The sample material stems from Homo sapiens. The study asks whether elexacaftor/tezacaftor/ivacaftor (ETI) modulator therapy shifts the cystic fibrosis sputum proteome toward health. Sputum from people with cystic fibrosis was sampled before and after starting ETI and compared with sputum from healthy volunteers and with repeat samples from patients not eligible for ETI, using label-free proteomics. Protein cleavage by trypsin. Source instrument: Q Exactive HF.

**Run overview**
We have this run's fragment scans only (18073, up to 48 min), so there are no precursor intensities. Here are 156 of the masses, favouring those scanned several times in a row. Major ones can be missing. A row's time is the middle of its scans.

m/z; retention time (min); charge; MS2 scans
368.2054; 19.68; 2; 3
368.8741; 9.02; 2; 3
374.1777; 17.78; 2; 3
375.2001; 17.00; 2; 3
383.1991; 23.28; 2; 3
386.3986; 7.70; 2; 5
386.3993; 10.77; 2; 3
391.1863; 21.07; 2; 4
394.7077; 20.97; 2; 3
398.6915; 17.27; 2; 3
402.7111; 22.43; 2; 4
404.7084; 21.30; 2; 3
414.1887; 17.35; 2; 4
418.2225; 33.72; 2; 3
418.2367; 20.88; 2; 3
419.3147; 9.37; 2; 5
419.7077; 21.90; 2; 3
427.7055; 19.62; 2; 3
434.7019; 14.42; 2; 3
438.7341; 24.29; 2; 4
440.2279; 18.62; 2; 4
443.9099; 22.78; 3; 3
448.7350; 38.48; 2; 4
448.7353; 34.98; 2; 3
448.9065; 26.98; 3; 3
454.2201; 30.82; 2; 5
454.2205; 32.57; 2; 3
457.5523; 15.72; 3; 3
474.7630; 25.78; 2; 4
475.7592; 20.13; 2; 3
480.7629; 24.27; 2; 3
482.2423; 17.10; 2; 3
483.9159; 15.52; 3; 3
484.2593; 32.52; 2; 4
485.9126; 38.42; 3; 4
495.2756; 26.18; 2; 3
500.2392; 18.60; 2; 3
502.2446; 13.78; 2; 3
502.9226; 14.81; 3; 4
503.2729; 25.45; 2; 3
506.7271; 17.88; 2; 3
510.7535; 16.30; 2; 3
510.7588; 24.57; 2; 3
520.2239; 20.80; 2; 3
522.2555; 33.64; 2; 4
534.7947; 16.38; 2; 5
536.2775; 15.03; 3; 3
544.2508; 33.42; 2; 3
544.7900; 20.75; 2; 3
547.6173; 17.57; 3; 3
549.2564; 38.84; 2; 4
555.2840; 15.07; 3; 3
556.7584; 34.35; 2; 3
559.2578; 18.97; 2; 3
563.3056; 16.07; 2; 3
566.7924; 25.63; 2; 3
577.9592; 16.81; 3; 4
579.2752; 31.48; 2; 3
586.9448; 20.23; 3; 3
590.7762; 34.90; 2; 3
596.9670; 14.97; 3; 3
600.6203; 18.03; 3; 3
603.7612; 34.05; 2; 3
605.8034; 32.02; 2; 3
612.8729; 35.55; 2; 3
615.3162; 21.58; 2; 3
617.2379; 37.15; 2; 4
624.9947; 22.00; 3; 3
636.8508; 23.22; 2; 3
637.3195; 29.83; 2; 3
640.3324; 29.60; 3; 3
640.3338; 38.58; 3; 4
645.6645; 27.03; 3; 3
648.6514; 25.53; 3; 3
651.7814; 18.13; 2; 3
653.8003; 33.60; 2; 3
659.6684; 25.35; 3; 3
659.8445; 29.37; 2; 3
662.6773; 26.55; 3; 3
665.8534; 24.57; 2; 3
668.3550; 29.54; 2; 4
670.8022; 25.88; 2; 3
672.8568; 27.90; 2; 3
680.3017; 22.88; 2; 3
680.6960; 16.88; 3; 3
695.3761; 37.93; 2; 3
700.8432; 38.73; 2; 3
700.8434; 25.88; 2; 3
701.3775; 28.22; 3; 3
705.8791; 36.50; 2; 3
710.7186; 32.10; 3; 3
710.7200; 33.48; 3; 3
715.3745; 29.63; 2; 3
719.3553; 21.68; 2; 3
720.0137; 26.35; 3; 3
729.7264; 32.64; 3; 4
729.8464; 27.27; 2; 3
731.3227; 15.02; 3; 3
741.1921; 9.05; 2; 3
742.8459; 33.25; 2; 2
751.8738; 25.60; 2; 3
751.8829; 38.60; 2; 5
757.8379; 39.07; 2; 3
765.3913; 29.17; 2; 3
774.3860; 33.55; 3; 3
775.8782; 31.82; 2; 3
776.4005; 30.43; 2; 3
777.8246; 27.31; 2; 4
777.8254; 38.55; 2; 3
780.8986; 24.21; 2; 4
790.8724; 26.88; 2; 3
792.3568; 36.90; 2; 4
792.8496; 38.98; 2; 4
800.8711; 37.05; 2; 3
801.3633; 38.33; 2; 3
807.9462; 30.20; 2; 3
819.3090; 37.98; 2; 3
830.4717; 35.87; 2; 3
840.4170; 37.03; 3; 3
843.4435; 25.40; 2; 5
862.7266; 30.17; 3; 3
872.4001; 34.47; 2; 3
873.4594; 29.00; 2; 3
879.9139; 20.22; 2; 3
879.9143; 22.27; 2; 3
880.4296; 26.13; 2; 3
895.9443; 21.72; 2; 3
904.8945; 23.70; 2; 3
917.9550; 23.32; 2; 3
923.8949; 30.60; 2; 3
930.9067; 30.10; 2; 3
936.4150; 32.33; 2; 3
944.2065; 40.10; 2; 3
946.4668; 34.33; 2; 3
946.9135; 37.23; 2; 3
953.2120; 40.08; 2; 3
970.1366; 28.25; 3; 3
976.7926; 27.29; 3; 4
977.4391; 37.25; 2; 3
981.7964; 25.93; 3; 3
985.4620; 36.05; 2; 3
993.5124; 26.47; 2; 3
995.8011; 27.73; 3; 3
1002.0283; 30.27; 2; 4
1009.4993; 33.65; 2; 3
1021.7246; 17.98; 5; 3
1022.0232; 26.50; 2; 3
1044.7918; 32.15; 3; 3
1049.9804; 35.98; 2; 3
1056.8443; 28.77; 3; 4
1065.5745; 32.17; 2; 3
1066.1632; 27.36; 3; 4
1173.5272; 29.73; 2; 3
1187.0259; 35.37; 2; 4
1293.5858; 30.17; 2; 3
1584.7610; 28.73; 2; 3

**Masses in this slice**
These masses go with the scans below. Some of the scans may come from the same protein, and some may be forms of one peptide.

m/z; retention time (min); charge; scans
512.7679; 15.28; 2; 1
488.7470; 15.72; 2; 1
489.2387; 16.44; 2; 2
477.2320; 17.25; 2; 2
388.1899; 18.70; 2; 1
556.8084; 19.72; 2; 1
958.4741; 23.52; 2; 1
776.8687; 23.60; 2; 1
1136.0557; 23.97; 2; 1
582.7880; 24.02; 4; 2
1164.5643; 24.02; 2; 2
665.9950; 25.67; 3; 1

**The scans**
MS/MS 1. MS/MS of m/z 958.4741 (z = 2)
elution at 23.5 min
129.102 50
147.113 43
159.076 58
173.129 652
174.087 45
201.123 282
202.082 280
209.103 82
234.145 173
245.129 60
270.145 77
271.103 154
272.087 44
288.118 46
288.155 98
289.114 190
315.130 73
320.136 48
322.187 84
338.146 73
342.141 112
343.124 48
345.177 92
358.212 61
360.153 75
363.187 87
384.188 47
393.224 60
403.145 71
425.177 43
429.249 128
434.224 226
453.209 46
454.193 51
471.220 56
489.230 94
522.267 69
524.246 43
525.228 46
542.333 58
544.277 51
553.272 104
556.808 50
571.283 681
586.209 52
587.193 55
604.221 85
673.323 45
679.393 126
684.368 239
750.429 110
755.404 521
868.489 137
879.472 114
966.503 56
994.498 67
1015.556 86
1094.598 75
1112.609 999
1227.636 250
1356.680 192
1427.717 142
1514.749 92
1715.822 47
Suggested sequence: SISNSAEDPFIAIHAESK
Estimated confidence: confident, 99%
Source protein: Alpha-amylase 1A (AMY1A, P0DUB6) (or a close relative)
Annotated peaks: 147.11: y1; 234.15: y2; 363.19: y3; 434.22: y4; 571.28: y5; 684.37: y6; 755.40: y7; 868.49: y8; 1015.56: y9; 1112.61: y10; 556.81: y10²⁺; 1227.64: y11; 1356.68: y12; 1427.72: y13; 1514.75: y14; 1715.82: y16; 201.12: b2; 288.16: b3; 489.23: b5; 129.10: y1-H2O; 345.18: y3-H2O; 553.27: y5-H2O; 1094.60: y10-H2O; 270.15: b3-H2O; 384.19: b4-H2O; 471.22: b5-H2O; 173.13: a2; 159.08: SA internal; 174.09: SN-CO internal; 202.08: SN internal; 209.10: HA internal; 245.13: PF internal; 271.10: SNS-H2O internal; 288.12: SAE internal; 289.11: SNS internal; 320.14: HAE-H2O internal; 322.19: AIH internal; 338.15: HAE internal; 358.21: PFI internal; 360.15: DPF internal; 393.22: AIHA internal; 403.15: SAED internal; 425.18: HAES internal; 429.25: PFIA internal; 542.33: PFIAI internal; 679.39: PFIAIH internal

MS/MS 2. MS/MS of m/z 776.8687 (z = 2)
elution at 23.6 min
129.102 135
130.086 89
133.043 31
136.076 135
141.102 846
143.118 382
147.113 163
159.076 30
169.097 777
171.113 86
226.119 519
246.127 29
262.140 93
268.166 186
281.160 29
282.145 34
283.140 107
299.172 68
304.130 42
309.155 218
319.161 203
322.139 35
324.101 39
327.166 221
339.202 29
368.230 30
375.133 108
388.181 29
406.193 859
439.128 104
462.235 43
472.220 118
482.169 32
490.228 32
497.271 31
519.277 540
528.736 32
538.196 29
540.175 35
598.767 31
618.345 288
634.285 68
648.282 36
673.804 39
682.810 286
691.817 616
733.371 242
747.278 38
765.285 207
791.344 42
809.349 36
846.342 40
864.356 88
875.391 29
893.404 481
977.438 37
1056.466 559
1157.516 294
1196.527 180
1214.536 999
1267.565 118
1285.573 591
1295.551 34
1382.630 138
Suggested sequence: GLPAGTYC(cam)DVISGDK
Estimated confidence: confident, 99%
Source protein: Alpha-amylase 1A (AMY1A, P0DUB6) (or a close relative)
Annotated peaks: 147.11: y1; 262.14: y2; 319.16: y3; 406.19: y4; 519.28: y5; 618.35: y6; 733.37: y7; 893.40: y8; 1056.47: y9; 528.74: y9²⁺; 1157.52: y10; 1214.54: y11; 1285.57: y12; 1382.63: y13; 691.82: y13²⁺; 171.11: b2; 268.17: b3; 339.20: b4; 497.27: b6; 129.10: y1-H2O; 130.09: y1-NH3; 388.18: y4-H2O; 875.39: y8-H2O; 1196.53: y11-H2O; 598.77: y11-H2O²⁺; 1267.57: y12-H2O; 634.29: y12-H2O²⁺; 682.81: y13-H2O²⁺; 143.12: a2; 141.10: PA-CO internal; 159.08: GT internal; 169.10: PA internal; 226.12: PAG internal; 304.13: GTY-H2O internal; 322.14: GTY internal; 324.10: YC(cam) internal; 327.17: PAGT internal; 375.13: C(cam)DV internal; 439.13: YC(cam)D internal; 482.17: GTYC(cam) internal; 490.23: PAGTY internal; 538.20: YC(cam)DV internal; 540.18: TYC(cam)D internal; 133.04: C(cam) immonium; 136.08: Y immonium

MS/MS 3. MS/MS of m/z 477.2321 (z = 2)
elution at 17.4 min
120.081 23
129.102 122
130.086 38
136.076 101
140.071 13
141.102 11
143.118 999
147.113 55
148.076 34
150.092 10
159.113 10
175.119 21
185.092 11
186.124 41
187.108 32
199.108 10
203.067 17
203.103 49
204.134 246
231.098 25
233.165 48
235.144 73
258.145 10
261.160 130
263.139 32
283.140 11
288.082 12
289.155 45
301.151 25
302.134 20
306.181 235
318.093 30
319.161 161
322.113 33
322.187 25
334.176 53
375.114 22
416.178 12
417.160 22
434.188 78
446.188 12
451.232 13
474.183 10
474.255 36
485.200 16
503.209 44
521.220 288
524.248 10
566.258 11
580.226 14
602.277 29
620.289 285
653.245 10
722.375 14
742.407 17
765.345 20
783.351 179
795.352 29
Suggested sequence: (cam)-IYVSDDGK
Estimated confidence: fairly confident, 90%
Source protein: Alpha-amylase 1A (AMY1A, P0DUB6) (or a close relative)
Annotated peaks: 147.11: y1; 204.13: y2; 319.16: y3; 434.19: y4; 521.22: y5; 620.29: y6; 783.35: y7; 334.18: b2; 129.10: y1-H2O; 130.09: y1-NH3; 186.12: y2-H2O; 187.11: y2-NH3; 301.15: y3-H2O; 302.13: y3-NH3; 416.18: y4-H2O; 417.16: y4-NH3; 503.21: y5-H2O; 602.28: y6-H2O; 765.35: y7-H2O; 143.12: a1; 306.18: a2; 203.07: SD internal; 235.14: YV-CO internal; 263.14: YV internal; 288.08: DDG internal; 318.09: SDD internal; 375.11: SDDG internal; 136.08: Y immonium

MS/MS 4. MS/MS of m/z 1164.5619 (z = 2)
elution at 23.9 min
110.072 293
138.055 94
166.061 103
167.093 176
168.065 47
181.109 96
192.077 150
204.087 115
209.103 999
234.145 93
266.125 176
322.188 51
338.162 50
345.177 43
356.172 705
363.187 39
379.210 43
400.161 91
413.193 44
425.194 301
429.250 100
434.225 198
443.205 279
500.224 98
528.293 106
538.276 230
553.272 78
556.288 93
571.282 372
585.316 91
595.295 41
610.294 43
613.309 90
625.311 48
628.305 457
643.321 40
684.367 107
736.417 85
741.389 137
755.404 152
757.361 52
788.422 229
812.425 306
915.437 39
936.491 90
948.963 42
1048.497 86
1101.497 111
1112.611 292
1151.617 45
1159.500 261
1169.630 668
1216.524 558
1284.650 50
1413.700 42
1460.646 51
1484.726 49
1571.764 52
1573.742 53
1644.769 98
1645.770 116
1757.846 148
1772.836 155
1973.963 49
Suggested sequence: AHFSISNSAE(cam)DPFIAIHAESK
Estimated confidence: doubtful, 15%
Other candidates: AHFSISNSAEDPFIAIH(cam)AESK (doubtful, 5%); AHFSISNSAED(cam)PFIAIHAESK (doubtful, 5%)
Same sequence; the site is what is uncertain.
Source protein: Alpha-amylase 1A (AMY1A, P0DUB6) (or a close relative), if the peptide is right
Annotated peaks, taking the likeliest candidate: 234.15: y2; 363.19: y3; 434.23: y4; 571.28: y5; 684.37: y6; 755.40: y7; 1112.61: y10; 1413.70: y12; 1484.73: y13; 1571.76: y14; 1772.84: y16; 209.10: b2; 356.17: b3; 443.21: b4; 556.29: b5; 643.32: b6; 757.36: b7; 915.44: b9; 1101.50: b10; 1216.52: b11; 1460.65: b13; 1573.74: b14; 1644.77: b15; 1757.85: b16; 345.18: y3-H2O; 553.27: y5-H2O; 338.16: b3-H2O; 425.19: b4-H2O; 538.28: b5-H2O; 625.31: b6-H2O; 181.11: a2; 528.29: a5; 322.19: AIH internal; 429.25: PFIA internal; 110.07: H immonium; 1645.77: b15 isotope

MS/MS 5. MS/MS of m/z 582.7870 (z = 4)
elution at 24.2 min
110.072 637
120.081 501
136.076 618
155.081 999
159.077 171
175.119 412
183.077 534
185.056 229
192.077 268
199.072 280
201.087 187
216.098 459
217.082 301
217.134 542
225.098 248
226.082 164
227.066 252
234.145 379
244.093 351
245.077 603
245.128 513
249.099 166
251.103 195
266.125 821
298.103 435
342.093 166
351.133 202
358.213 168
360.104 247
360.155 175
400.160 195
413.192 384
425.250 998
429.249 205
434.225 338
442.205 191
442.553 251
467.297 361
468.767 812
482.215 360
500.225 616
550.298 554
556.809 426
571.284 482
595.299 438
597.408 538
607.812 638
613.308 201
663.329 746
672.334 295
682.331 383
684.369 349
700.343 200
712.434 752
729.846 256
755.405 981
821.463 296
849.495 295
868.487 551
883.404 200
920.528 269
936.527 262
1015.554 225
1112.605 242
Against scan 1, this peptide measures about 412.19 Da heavier. The peaks in common include that scan's y4, y5, y6, y7, y8, y9, y10 and y10²⁺. Moved by the same mass: scan 1's b2 to 613.31 (b5 here), b3 to 700.34 (b6 here).
Suggested sequence: (cam)-AHFSISNSAEDPFIAIHAESK
Estimated confidence: leaning, 65%
Other candidates: AH(cam)FSISNSAEDPFIAIHAESK (doubtful, 10%)
Same sequence; the site is what is uncertain.
Source protein: Alpha-amylase 1A (AMY1A, P0DUB6) (or a close relative), if the peptide is right
Annotated peaks, taking the likeliest candidate: 234.15: y2; 434.23: y4; 571.28: y5; 684.37: y6; 755.41: y7; 868.49: y8; 1015.55: y9; 1112.61: y10; 556.81: y10²⁺; 266.13: b2; 413.19: b3; 500.23: b4; 613.31: b5; 700.34: b6; 482.22: b4-H2O; 595.30: b5-H2O; 682.33: b6-H2O; 883.40: b8-H2O; 442.21: b8-H2O²⁺; 358.21: PFI internal; 360.16: DPF internal; 429.25: PFIA internal; 110.07: H immonium; 120.08: F immonium

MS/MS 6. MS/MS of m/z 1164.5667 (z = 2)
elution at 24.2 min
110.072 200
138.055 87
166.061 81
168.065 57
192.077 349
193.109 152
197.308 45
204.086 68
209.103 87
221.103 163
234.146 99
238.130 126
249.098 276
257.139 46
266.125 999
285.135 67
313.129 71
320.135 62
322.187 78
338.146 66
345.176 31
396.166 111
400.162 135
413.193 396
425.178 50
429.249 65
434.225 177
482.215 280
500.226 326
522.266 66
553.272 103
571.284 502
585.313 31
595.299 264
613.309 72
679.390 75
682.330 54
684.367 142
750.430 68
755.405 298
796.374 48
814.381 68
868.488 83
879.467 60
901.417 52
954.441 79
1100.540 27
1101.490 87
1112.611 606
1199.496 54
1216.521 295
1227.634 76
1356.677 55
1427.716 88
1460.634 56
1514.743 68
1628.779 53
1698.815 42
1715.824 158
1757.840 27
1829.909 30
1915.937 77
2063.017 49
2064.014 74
Compared with scan 1, the neutral mass is about 412.19 Da heavier. The peaks in common include that scan's y7, y8, y10, y11, y12, y13, y14 and y16. Shifted by that mass: that scan's b2 to 613.31 (b5 here), b5 to 901.42 (b8 here).
Suggested sequence: (cam)-AHFSISNSAEDPFIAIHAESK
Estimated confidence: fairly confident, 90%
Source protein: Alpha-amylase 1A (AMY1A, P0DUB6) (or a close relative)
Annotated peaks: 234.15: y2; 434.23: y4; 571.28: y5; 684.37: y6; 755.41: y7; 868.49: y8; 1112.61: y10; 1227.63: y11; 1356.68: y12; 1427.72: y13; 1514.74: y14; 1628.78: y15; 1715.82: y16; 1915.94: y18; 2063.02: y19; 1100.54: y20²⁺; 266.13: b2; 413.19: b3; 500.23: b4; 613.31: b5; 814.38: b7; 901.42: b8; 1101.49: b10; 1216.52: b11; 1460.63: b13; 1757.84: b16; 345.18: y3-H2O; 553.27: y5-H2O; 482.22: b4-H2O; 595.30: b5-H2O; 682.33: b6-H2O; 796.37: b7-H2O; 954.44: b9-H2O; 1199.50: b11-NH3; 238.13: a2; 585.31: a5; 209.10: HA internal; 257.14: HF-CO internal; 285.14: HF internal; 320.14: HAE-H2O internal; 322.19: AIH internal; 338.15: HAE internal; 425.18: HAES internal; 429.25: PFIA internal; 679.39: PFIAIH internal; 110.07: H immonium; 2064.01: y19 isotope

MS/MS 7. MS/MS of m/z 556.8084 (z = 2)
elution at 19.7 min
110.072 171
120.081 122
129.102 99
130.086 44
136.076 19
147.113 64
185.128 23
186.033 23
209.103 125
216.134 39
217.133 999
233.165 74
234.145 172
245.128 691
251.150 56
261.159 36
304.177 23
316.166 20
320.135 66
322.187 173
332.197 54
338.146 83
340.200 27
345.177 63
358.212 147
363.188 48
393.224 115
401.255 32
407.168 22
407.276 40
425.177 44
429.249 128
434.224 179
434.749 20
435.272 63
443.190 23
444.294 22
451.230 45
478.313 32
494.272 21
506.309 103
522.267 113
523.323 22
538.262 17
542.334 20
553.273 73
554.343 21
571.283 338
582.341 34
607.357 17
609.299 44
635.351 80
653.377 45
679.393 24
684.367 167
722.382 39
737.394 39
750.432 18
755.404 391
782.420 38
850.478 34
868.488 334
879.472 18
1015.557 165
Against scan 1, the neutral mass is about 803.33 Da lighter. Recurring here: that scan's y2, y3, y4, y5, y6, y7, y8 and y9.
Suggested sequence: PFIAIHAESK
Estimated confidence: confident, 99%
Source protein: Alpha-amylase 1A (AMY1A, P0DUB6) (or a close relative)
Annotated peaks: 147.11: y1; 234.15: y2; 363.19: y3; 434.22: y4; 571.28: y5; 684.37: y6; 755.40: y7; 868.49: y8; 434.75: y8²⁺; 1015.56: y9; 245.13: b2; 358.21: b3; 429.25: b4; 542.33: b5; 679.39: b6; 340.20: b6²⁺; 750.43: b7; 879.47: b8; 129.10: y1-H2O; 130.09: y1-NH3; 216.13: y2-H2O; 345.18: y3-H2O; 553.27: y5-H2O; 737.39: y7-H2O; 850.48: y8-H2O; 217.13: a2; 401.26: a4; 185.13: IA internal; 209.10: HA internal; 233.17: FI-CO internal; 251.15: IH internal; 261.16: FI internal; 320.14: HAE-H2O internal; 322.19: AIH internal; 332.20: FIA internal; 338.15: HAE internal; 393.22: AIHA internal; 425.18: HAES internal; 435.27: IAIH internal; 451.23: IHAE internal; 110.07: H immonium; 120.08: F immonium

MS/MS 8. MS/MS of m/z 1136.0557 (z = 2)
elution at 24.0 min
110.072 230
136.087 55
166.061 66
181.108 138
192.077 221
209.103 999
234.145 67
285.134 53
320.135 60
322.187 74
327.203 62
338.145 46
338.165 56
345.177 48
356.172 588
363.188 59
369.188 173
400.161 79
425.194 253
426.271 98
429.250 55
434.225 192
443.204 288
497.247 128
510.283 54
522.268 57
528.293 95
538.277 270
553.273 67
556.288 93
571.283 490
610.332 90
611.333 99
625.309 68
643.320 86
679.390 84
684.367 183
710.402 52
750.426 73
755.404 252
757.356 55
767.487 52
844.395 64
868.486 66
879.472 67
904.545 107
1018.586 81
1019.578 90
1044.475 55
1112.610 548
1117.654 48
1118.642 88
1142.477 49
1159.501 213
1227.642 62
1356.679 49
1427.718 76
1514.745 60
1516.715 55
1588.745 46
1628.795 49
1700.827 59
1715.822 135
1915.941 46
Against scan 6, the neutral mass is about 57.02 Da lighter. Recurring here: that scan's y10, y11, y12, y13, y14, y15, y16 and y18. Moved by the same mass: scan 6's b2 to 209.10, b3 to 356.17, b4 to 443.20, b5 to 556.29, b7 to 757.36.
Suggested sequence: AHFSISNSAEDPFIAIHAESK
Estimated confidence: confident, 99%
Source protein: Alpha-amylase 1A (AMY1A, P0DUB6) (or a close relative)
Annotated peaks: 234.15: y2; 363.19: y3; 434.23: y4; 571.28: y5; 684.37: y6; 755.40: y7; 868.49: y8; 1112.61: y10; 1227.64: y11; 1356.68: y12; 1427.72: y13; 1514.75: y14; 1628.80: y15; 1715.82: y16; 1915.94: y18; 209.10: b2; 356.17: b3; 443.20: b4; 556.29: b5; 643.32: b6; 757.36: b7; 844.40: b8; 1044.48: b10; 1159.50: b11; 1516.72: b14; 1700.83: b16; 345.18: y3-H2O; 553.27: y5-H2O; 425.19: b4-H2O; 538.28: b5-H2O; 625.31: b6-H2O; 1142.48: b11-NH3; 181.11: a2; 528.29: a5; 285.13: HF internal; 320.14: HAE-H2O internal; 322.19: AIH internal; 338.15: HAE internal; 429.25: PFIA internal; 679.39: PFIAIH internal; 110.07: H immonium

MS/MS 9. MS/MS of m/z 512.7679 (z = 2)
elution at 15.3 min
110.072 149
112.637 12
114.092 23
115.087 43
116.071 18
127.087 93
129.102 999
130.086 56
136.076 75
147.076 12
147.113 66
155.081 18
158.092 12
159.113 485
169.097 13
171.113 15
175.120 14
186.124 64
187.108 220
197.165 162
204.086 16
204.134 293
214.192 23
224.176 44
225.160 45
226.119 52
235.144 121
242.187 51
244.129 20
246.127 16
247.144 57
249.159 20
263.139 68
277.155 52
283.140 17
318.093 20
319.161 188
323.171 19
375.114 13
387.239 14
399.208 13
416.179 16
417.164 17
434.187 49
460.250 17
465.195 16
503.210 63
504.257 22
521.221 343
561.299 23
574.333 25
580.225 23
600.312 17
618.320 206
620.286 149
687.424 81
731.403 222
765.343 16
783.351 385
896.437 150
Against scan 3, this peptide measures about 71.07 Da heavier. Recurring here: that scan's y1, y2, y3, y4, y5, y6 and y7.
Suggested sequence: KIYVSDDGK
Estimated confidence: confident, 99%
Source protein: Alpha-amylase 1A (AMY1A, P0DUB6) (or a close relative)
Annotated peaks: 147.11: y1; 204.13: y2; 319.16: y3; 434.19: y4; 521.22: y5; 620.29: y6; 783.35: y7; 896.44: y8; 242.19: b2; 129.10: y1-H2O; 130.09: y1-NH3; 186.12: y2-H2O; 187.11: y2-NH3; 416.18: y4-H2O; 417.16: y4-NH3; 503.21: y5-H2O; 765.34: y7-H2O; 224.18: b2-H2O; 225.16: b2-NH3; 387.24: b3-H2O; 214.19: a2; 504.26: parent-NH3²⁺; 235.14: YV-CO internal; 249.16: IY-CO internal; 263.14: YV internal; 277.16: IY internal; 318.09: SDD internal; 375.11: SDDG internal; 465.20: YVSD internal; 136.08: Y immonium

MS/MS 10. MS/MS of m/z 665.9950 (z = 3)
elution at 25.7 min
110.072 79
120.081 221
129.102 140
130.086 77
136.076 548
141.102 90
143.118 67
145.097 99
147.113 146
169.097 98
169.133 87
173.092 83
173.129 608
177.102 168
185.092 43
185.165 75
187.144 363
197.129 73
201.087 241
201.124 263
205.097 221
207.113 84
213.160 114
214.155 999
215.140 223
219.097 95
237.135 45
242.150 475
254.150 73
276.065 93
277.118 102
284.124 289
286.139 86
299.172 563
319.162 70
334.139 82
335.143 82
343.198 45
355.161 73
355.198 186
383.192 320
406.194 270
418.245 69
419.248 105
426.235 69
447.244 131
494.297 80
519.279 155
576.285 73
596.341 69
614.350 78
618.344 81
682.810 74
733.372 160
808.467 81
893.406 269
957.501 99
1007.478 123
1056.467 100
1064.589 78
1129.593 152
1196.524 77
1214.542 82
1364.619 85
Against scan 2, this peptide measures about 443.24 Da heavier. Recurring here: scan 2's y3, y4, y5, y6, y7, y8, y9 and y11. Moved by the same mass: that scan's b2 to 614.35 (b6 here).
Suggested sequence: TLQTGLPAGTYC(cam)DVISGDK
Estimated confidence: confident, 99%
Source protein: Alpha-amylase 1A (AMY1A, P0DUB6) (or a close relative)
Annotated peaks: 147.11: y1; 319.16: y3; 406.19: y4; 519.28: y5; 618.34: y6; 733.37: y7; 893.41: y8; 1056.47: y9; 1214.54: y11; 215.14: b2; 343.20: b3; 614.35: b6; 129.10: y1-H2O; 130.09: y1-NH3; 1196.52: y11-H2O; 1364.62: y13-H2O; 682.81: y13-H2O²⁺; 197.13: b2-H2O; 426.24: b4-H2O; 596.34: b6-H2O; 187.14: a2; 136.08: Y immonium

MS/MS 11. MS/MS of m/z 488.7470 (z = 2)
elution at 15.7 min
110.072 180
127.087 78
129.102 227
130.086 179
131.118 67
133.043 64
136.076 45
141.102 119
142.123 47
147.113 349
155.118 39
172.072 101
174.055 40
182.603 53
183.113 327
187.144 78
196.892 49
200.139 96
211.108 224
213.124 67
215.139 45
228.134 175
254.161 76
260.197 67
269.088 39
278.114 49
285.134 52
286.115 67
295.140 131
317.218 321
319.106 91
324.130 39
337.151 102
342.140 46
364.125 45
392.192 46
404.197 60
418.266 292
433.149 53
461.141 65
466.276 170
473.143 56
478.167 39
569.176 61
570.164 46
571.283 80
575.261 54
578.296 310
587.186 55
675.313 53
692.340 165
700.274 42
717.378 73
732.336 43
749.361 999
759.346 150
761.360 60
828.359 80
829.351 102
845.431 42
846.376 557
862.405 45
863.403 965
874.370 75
Suggested sequence: INGNC(cam)TGIK
Estimated confidence: confident, 99%
Source protein: Alpha-amylase 1A (AMY1A, P0DUB6) (or a close relative)
Annotated peaks: 147.11: y1; 260.20: y2; 317.22: y3; 418.27: y4; 578.30: y5; 692.34: y6; 749.36: y7; 863.40: y8; 228.13: b2; 129.10: y1-H2O; 130.09: y1-NH3; 675.31: y6-NH3; 732.34: y7-NH3; 846.38: y8-NH3; 211.11: b2-NH3; 700.27: b7-NH3; 200.14: a2; 172.07: NG internal; 286.12: NGN internal; 319.11: C(cam)TG internal; 433.15: GNC(cam)T internal; 133.04: C(cam) immonium

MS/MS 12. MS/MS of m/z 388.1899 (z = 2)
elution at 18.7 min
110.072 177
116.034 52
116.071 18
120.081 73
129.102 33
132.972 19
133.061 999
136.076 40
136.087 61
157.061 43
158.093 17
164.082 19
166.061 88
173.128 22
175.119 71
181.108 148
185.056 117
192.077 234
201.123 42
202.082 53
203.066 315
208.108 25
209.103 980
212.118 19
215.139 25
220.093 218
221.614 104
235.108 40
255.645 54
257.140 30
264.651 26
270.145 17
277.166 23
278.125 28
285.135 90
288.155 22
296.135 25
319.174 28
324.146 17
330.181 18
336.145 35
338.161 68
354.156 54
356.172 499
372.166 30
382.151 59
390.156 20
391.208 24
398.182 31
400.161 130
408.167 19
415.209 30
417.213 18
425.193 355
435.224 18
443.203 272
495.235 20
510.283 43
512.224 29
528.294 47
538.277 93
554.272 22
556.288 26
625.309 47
Relative to scan 8, this peptide measures about 1495.73 Da lighter. Shared peaks include that scan's b2, b3, b4 and b5. Shifted by that mass: that scan's y15 to 133.06 (y1 here), y16 to 220.09 (y2 here).
Suggested sequence: AHFSISN
Estimated confidence: fairly confident, 95%
Source protein: Alpha-amylase 1A (AMY1A, P0DUB6) (or a close relative)
Annotated peaks: 133.06: y1; 220.09: y2; 209.10: b2; 356.17: b3; 443.20: b4; 556.29: b5; 116.03: y1-NH3; 202.08: y2-H2O; 203.07: y2-NH3; 338.16: b3-H2O; 425.19: b4-H2O; 538.28: b5-H2O; 625.31: b6-H2O; 181.11: a2; 415.21: a4; 528.29: a5; 173.13: SI-CO internal; 201.12: SI internal; 235.11: FS internal; 257.14: HF-CO internal; 270.15: SIS-H2O internal; 285.14: HF internal; 288.16: SIS internal; 354.16: HFS-H2O internal; 372.17: HFS internal; 435.22: FSIS internal; 110.07: H immonium; 120.08: F immonium

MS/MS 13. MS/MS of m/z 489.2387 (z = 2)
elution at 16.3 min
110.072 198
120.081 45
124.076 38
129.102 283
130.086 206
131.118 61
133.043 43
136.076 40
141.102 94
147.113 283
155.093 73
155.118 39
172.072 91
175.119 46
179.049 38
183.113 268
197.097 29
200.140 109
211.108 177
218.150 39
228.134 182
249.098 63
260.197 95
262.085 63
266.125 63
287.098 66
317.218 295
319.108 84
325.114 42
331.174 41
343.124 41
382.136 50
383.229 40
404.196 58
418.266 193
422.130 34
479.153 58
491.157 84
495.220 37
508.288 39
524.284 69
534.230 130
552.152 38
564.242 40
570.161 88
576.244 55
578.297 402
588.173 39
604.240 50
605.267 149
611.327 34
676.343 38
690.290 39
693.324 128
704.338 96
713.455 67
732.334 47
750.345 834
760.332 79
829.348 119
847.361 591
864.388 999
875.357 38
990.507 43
Relative to scan 11, this peptide measures about 0.98 Da heavier. The peaks in common include scan 11's b2, y1, y2, y3, y4 and y5. Moved by the same mass: scan 11's y6 to 693.32, y7 to 750.35, y8 to 864.39.
Suggested sequence: INGN(deam)C(cam)TGIK
Estimated confidence: confident, 99%
Source protein: Alpha-amylase 1A (AMY1A, P0DUB6) (or a close relative)
Annotated peaks: 147.11: y1; 260.20: y2; 317.22: y3; 418.27: y4; 578.30: y5; 693.32: y6; 750.35: y7; 864.39: y8; 228.13: b2; 129.10: y1-H2O; 130.09: y1-NH3; 732.33: y7-H2O; 847.36: y8-NH3; 211.11: b2-NH3; 200.14: a2; 172.07: NG internal; 262.09: C(cam)T internal; 287.10: NGN(deam) internal; 319.11: C(cam)TG internal; 133.04: C(cam) immonium

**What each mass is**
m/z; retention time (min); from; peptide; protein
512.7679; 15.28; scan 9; KIYVSDDGK; AMY1A (or a close relative)
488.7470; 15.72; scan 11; INGNC(cam)TGIK; AMY1A (or a close relative)
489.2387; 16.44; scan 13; INGN(deam)C(cam)TGIK; AMY1A (or a close relative)
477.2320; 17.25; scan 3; (cam)-IYVSDDGK; AMY1A (or a close relative)
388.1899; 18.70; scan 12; AHFSISN; AMY1A (or a close relative)
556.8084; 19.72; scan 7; PFIAIHAESK; AMY1A (or a close relative)
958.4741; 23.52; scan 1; SISNSAEDPFIAIHAESK; AMY1A (or a close relative)
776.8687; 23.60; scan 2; GLPAGTYC(cam)DVISGDK; AMY1A (or a close relative)
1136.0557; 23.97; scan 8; AHFSISNSAEDPFIAIHAESK; AMY1A (or a close relative)
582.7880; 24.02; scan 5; (cam)-AHFSISNSAEDPFIAIHAESK (uncertain); AMY1A (or a close relative), if the peptide is right
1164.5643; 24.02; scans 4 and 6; (cam)-AHFSISNSAEDPFIAIHAESK; AMY1A (or a close relative)
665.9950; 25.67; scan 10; TLQTGLPAGTYC(cam)DVISGDK; AMY1A (or a close relative)

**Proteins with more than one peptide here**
- Scans 1, 2, 3, 6, 7, 8, 9, 10, 11, 12 and 13: 9 peptides of Alpha-amylase 1A (AMY1A, P0DUB6). These scans cover residues 454-510 of its 511 residues. Each could also come from a close relative. Scans 4 and 5 may belong here too.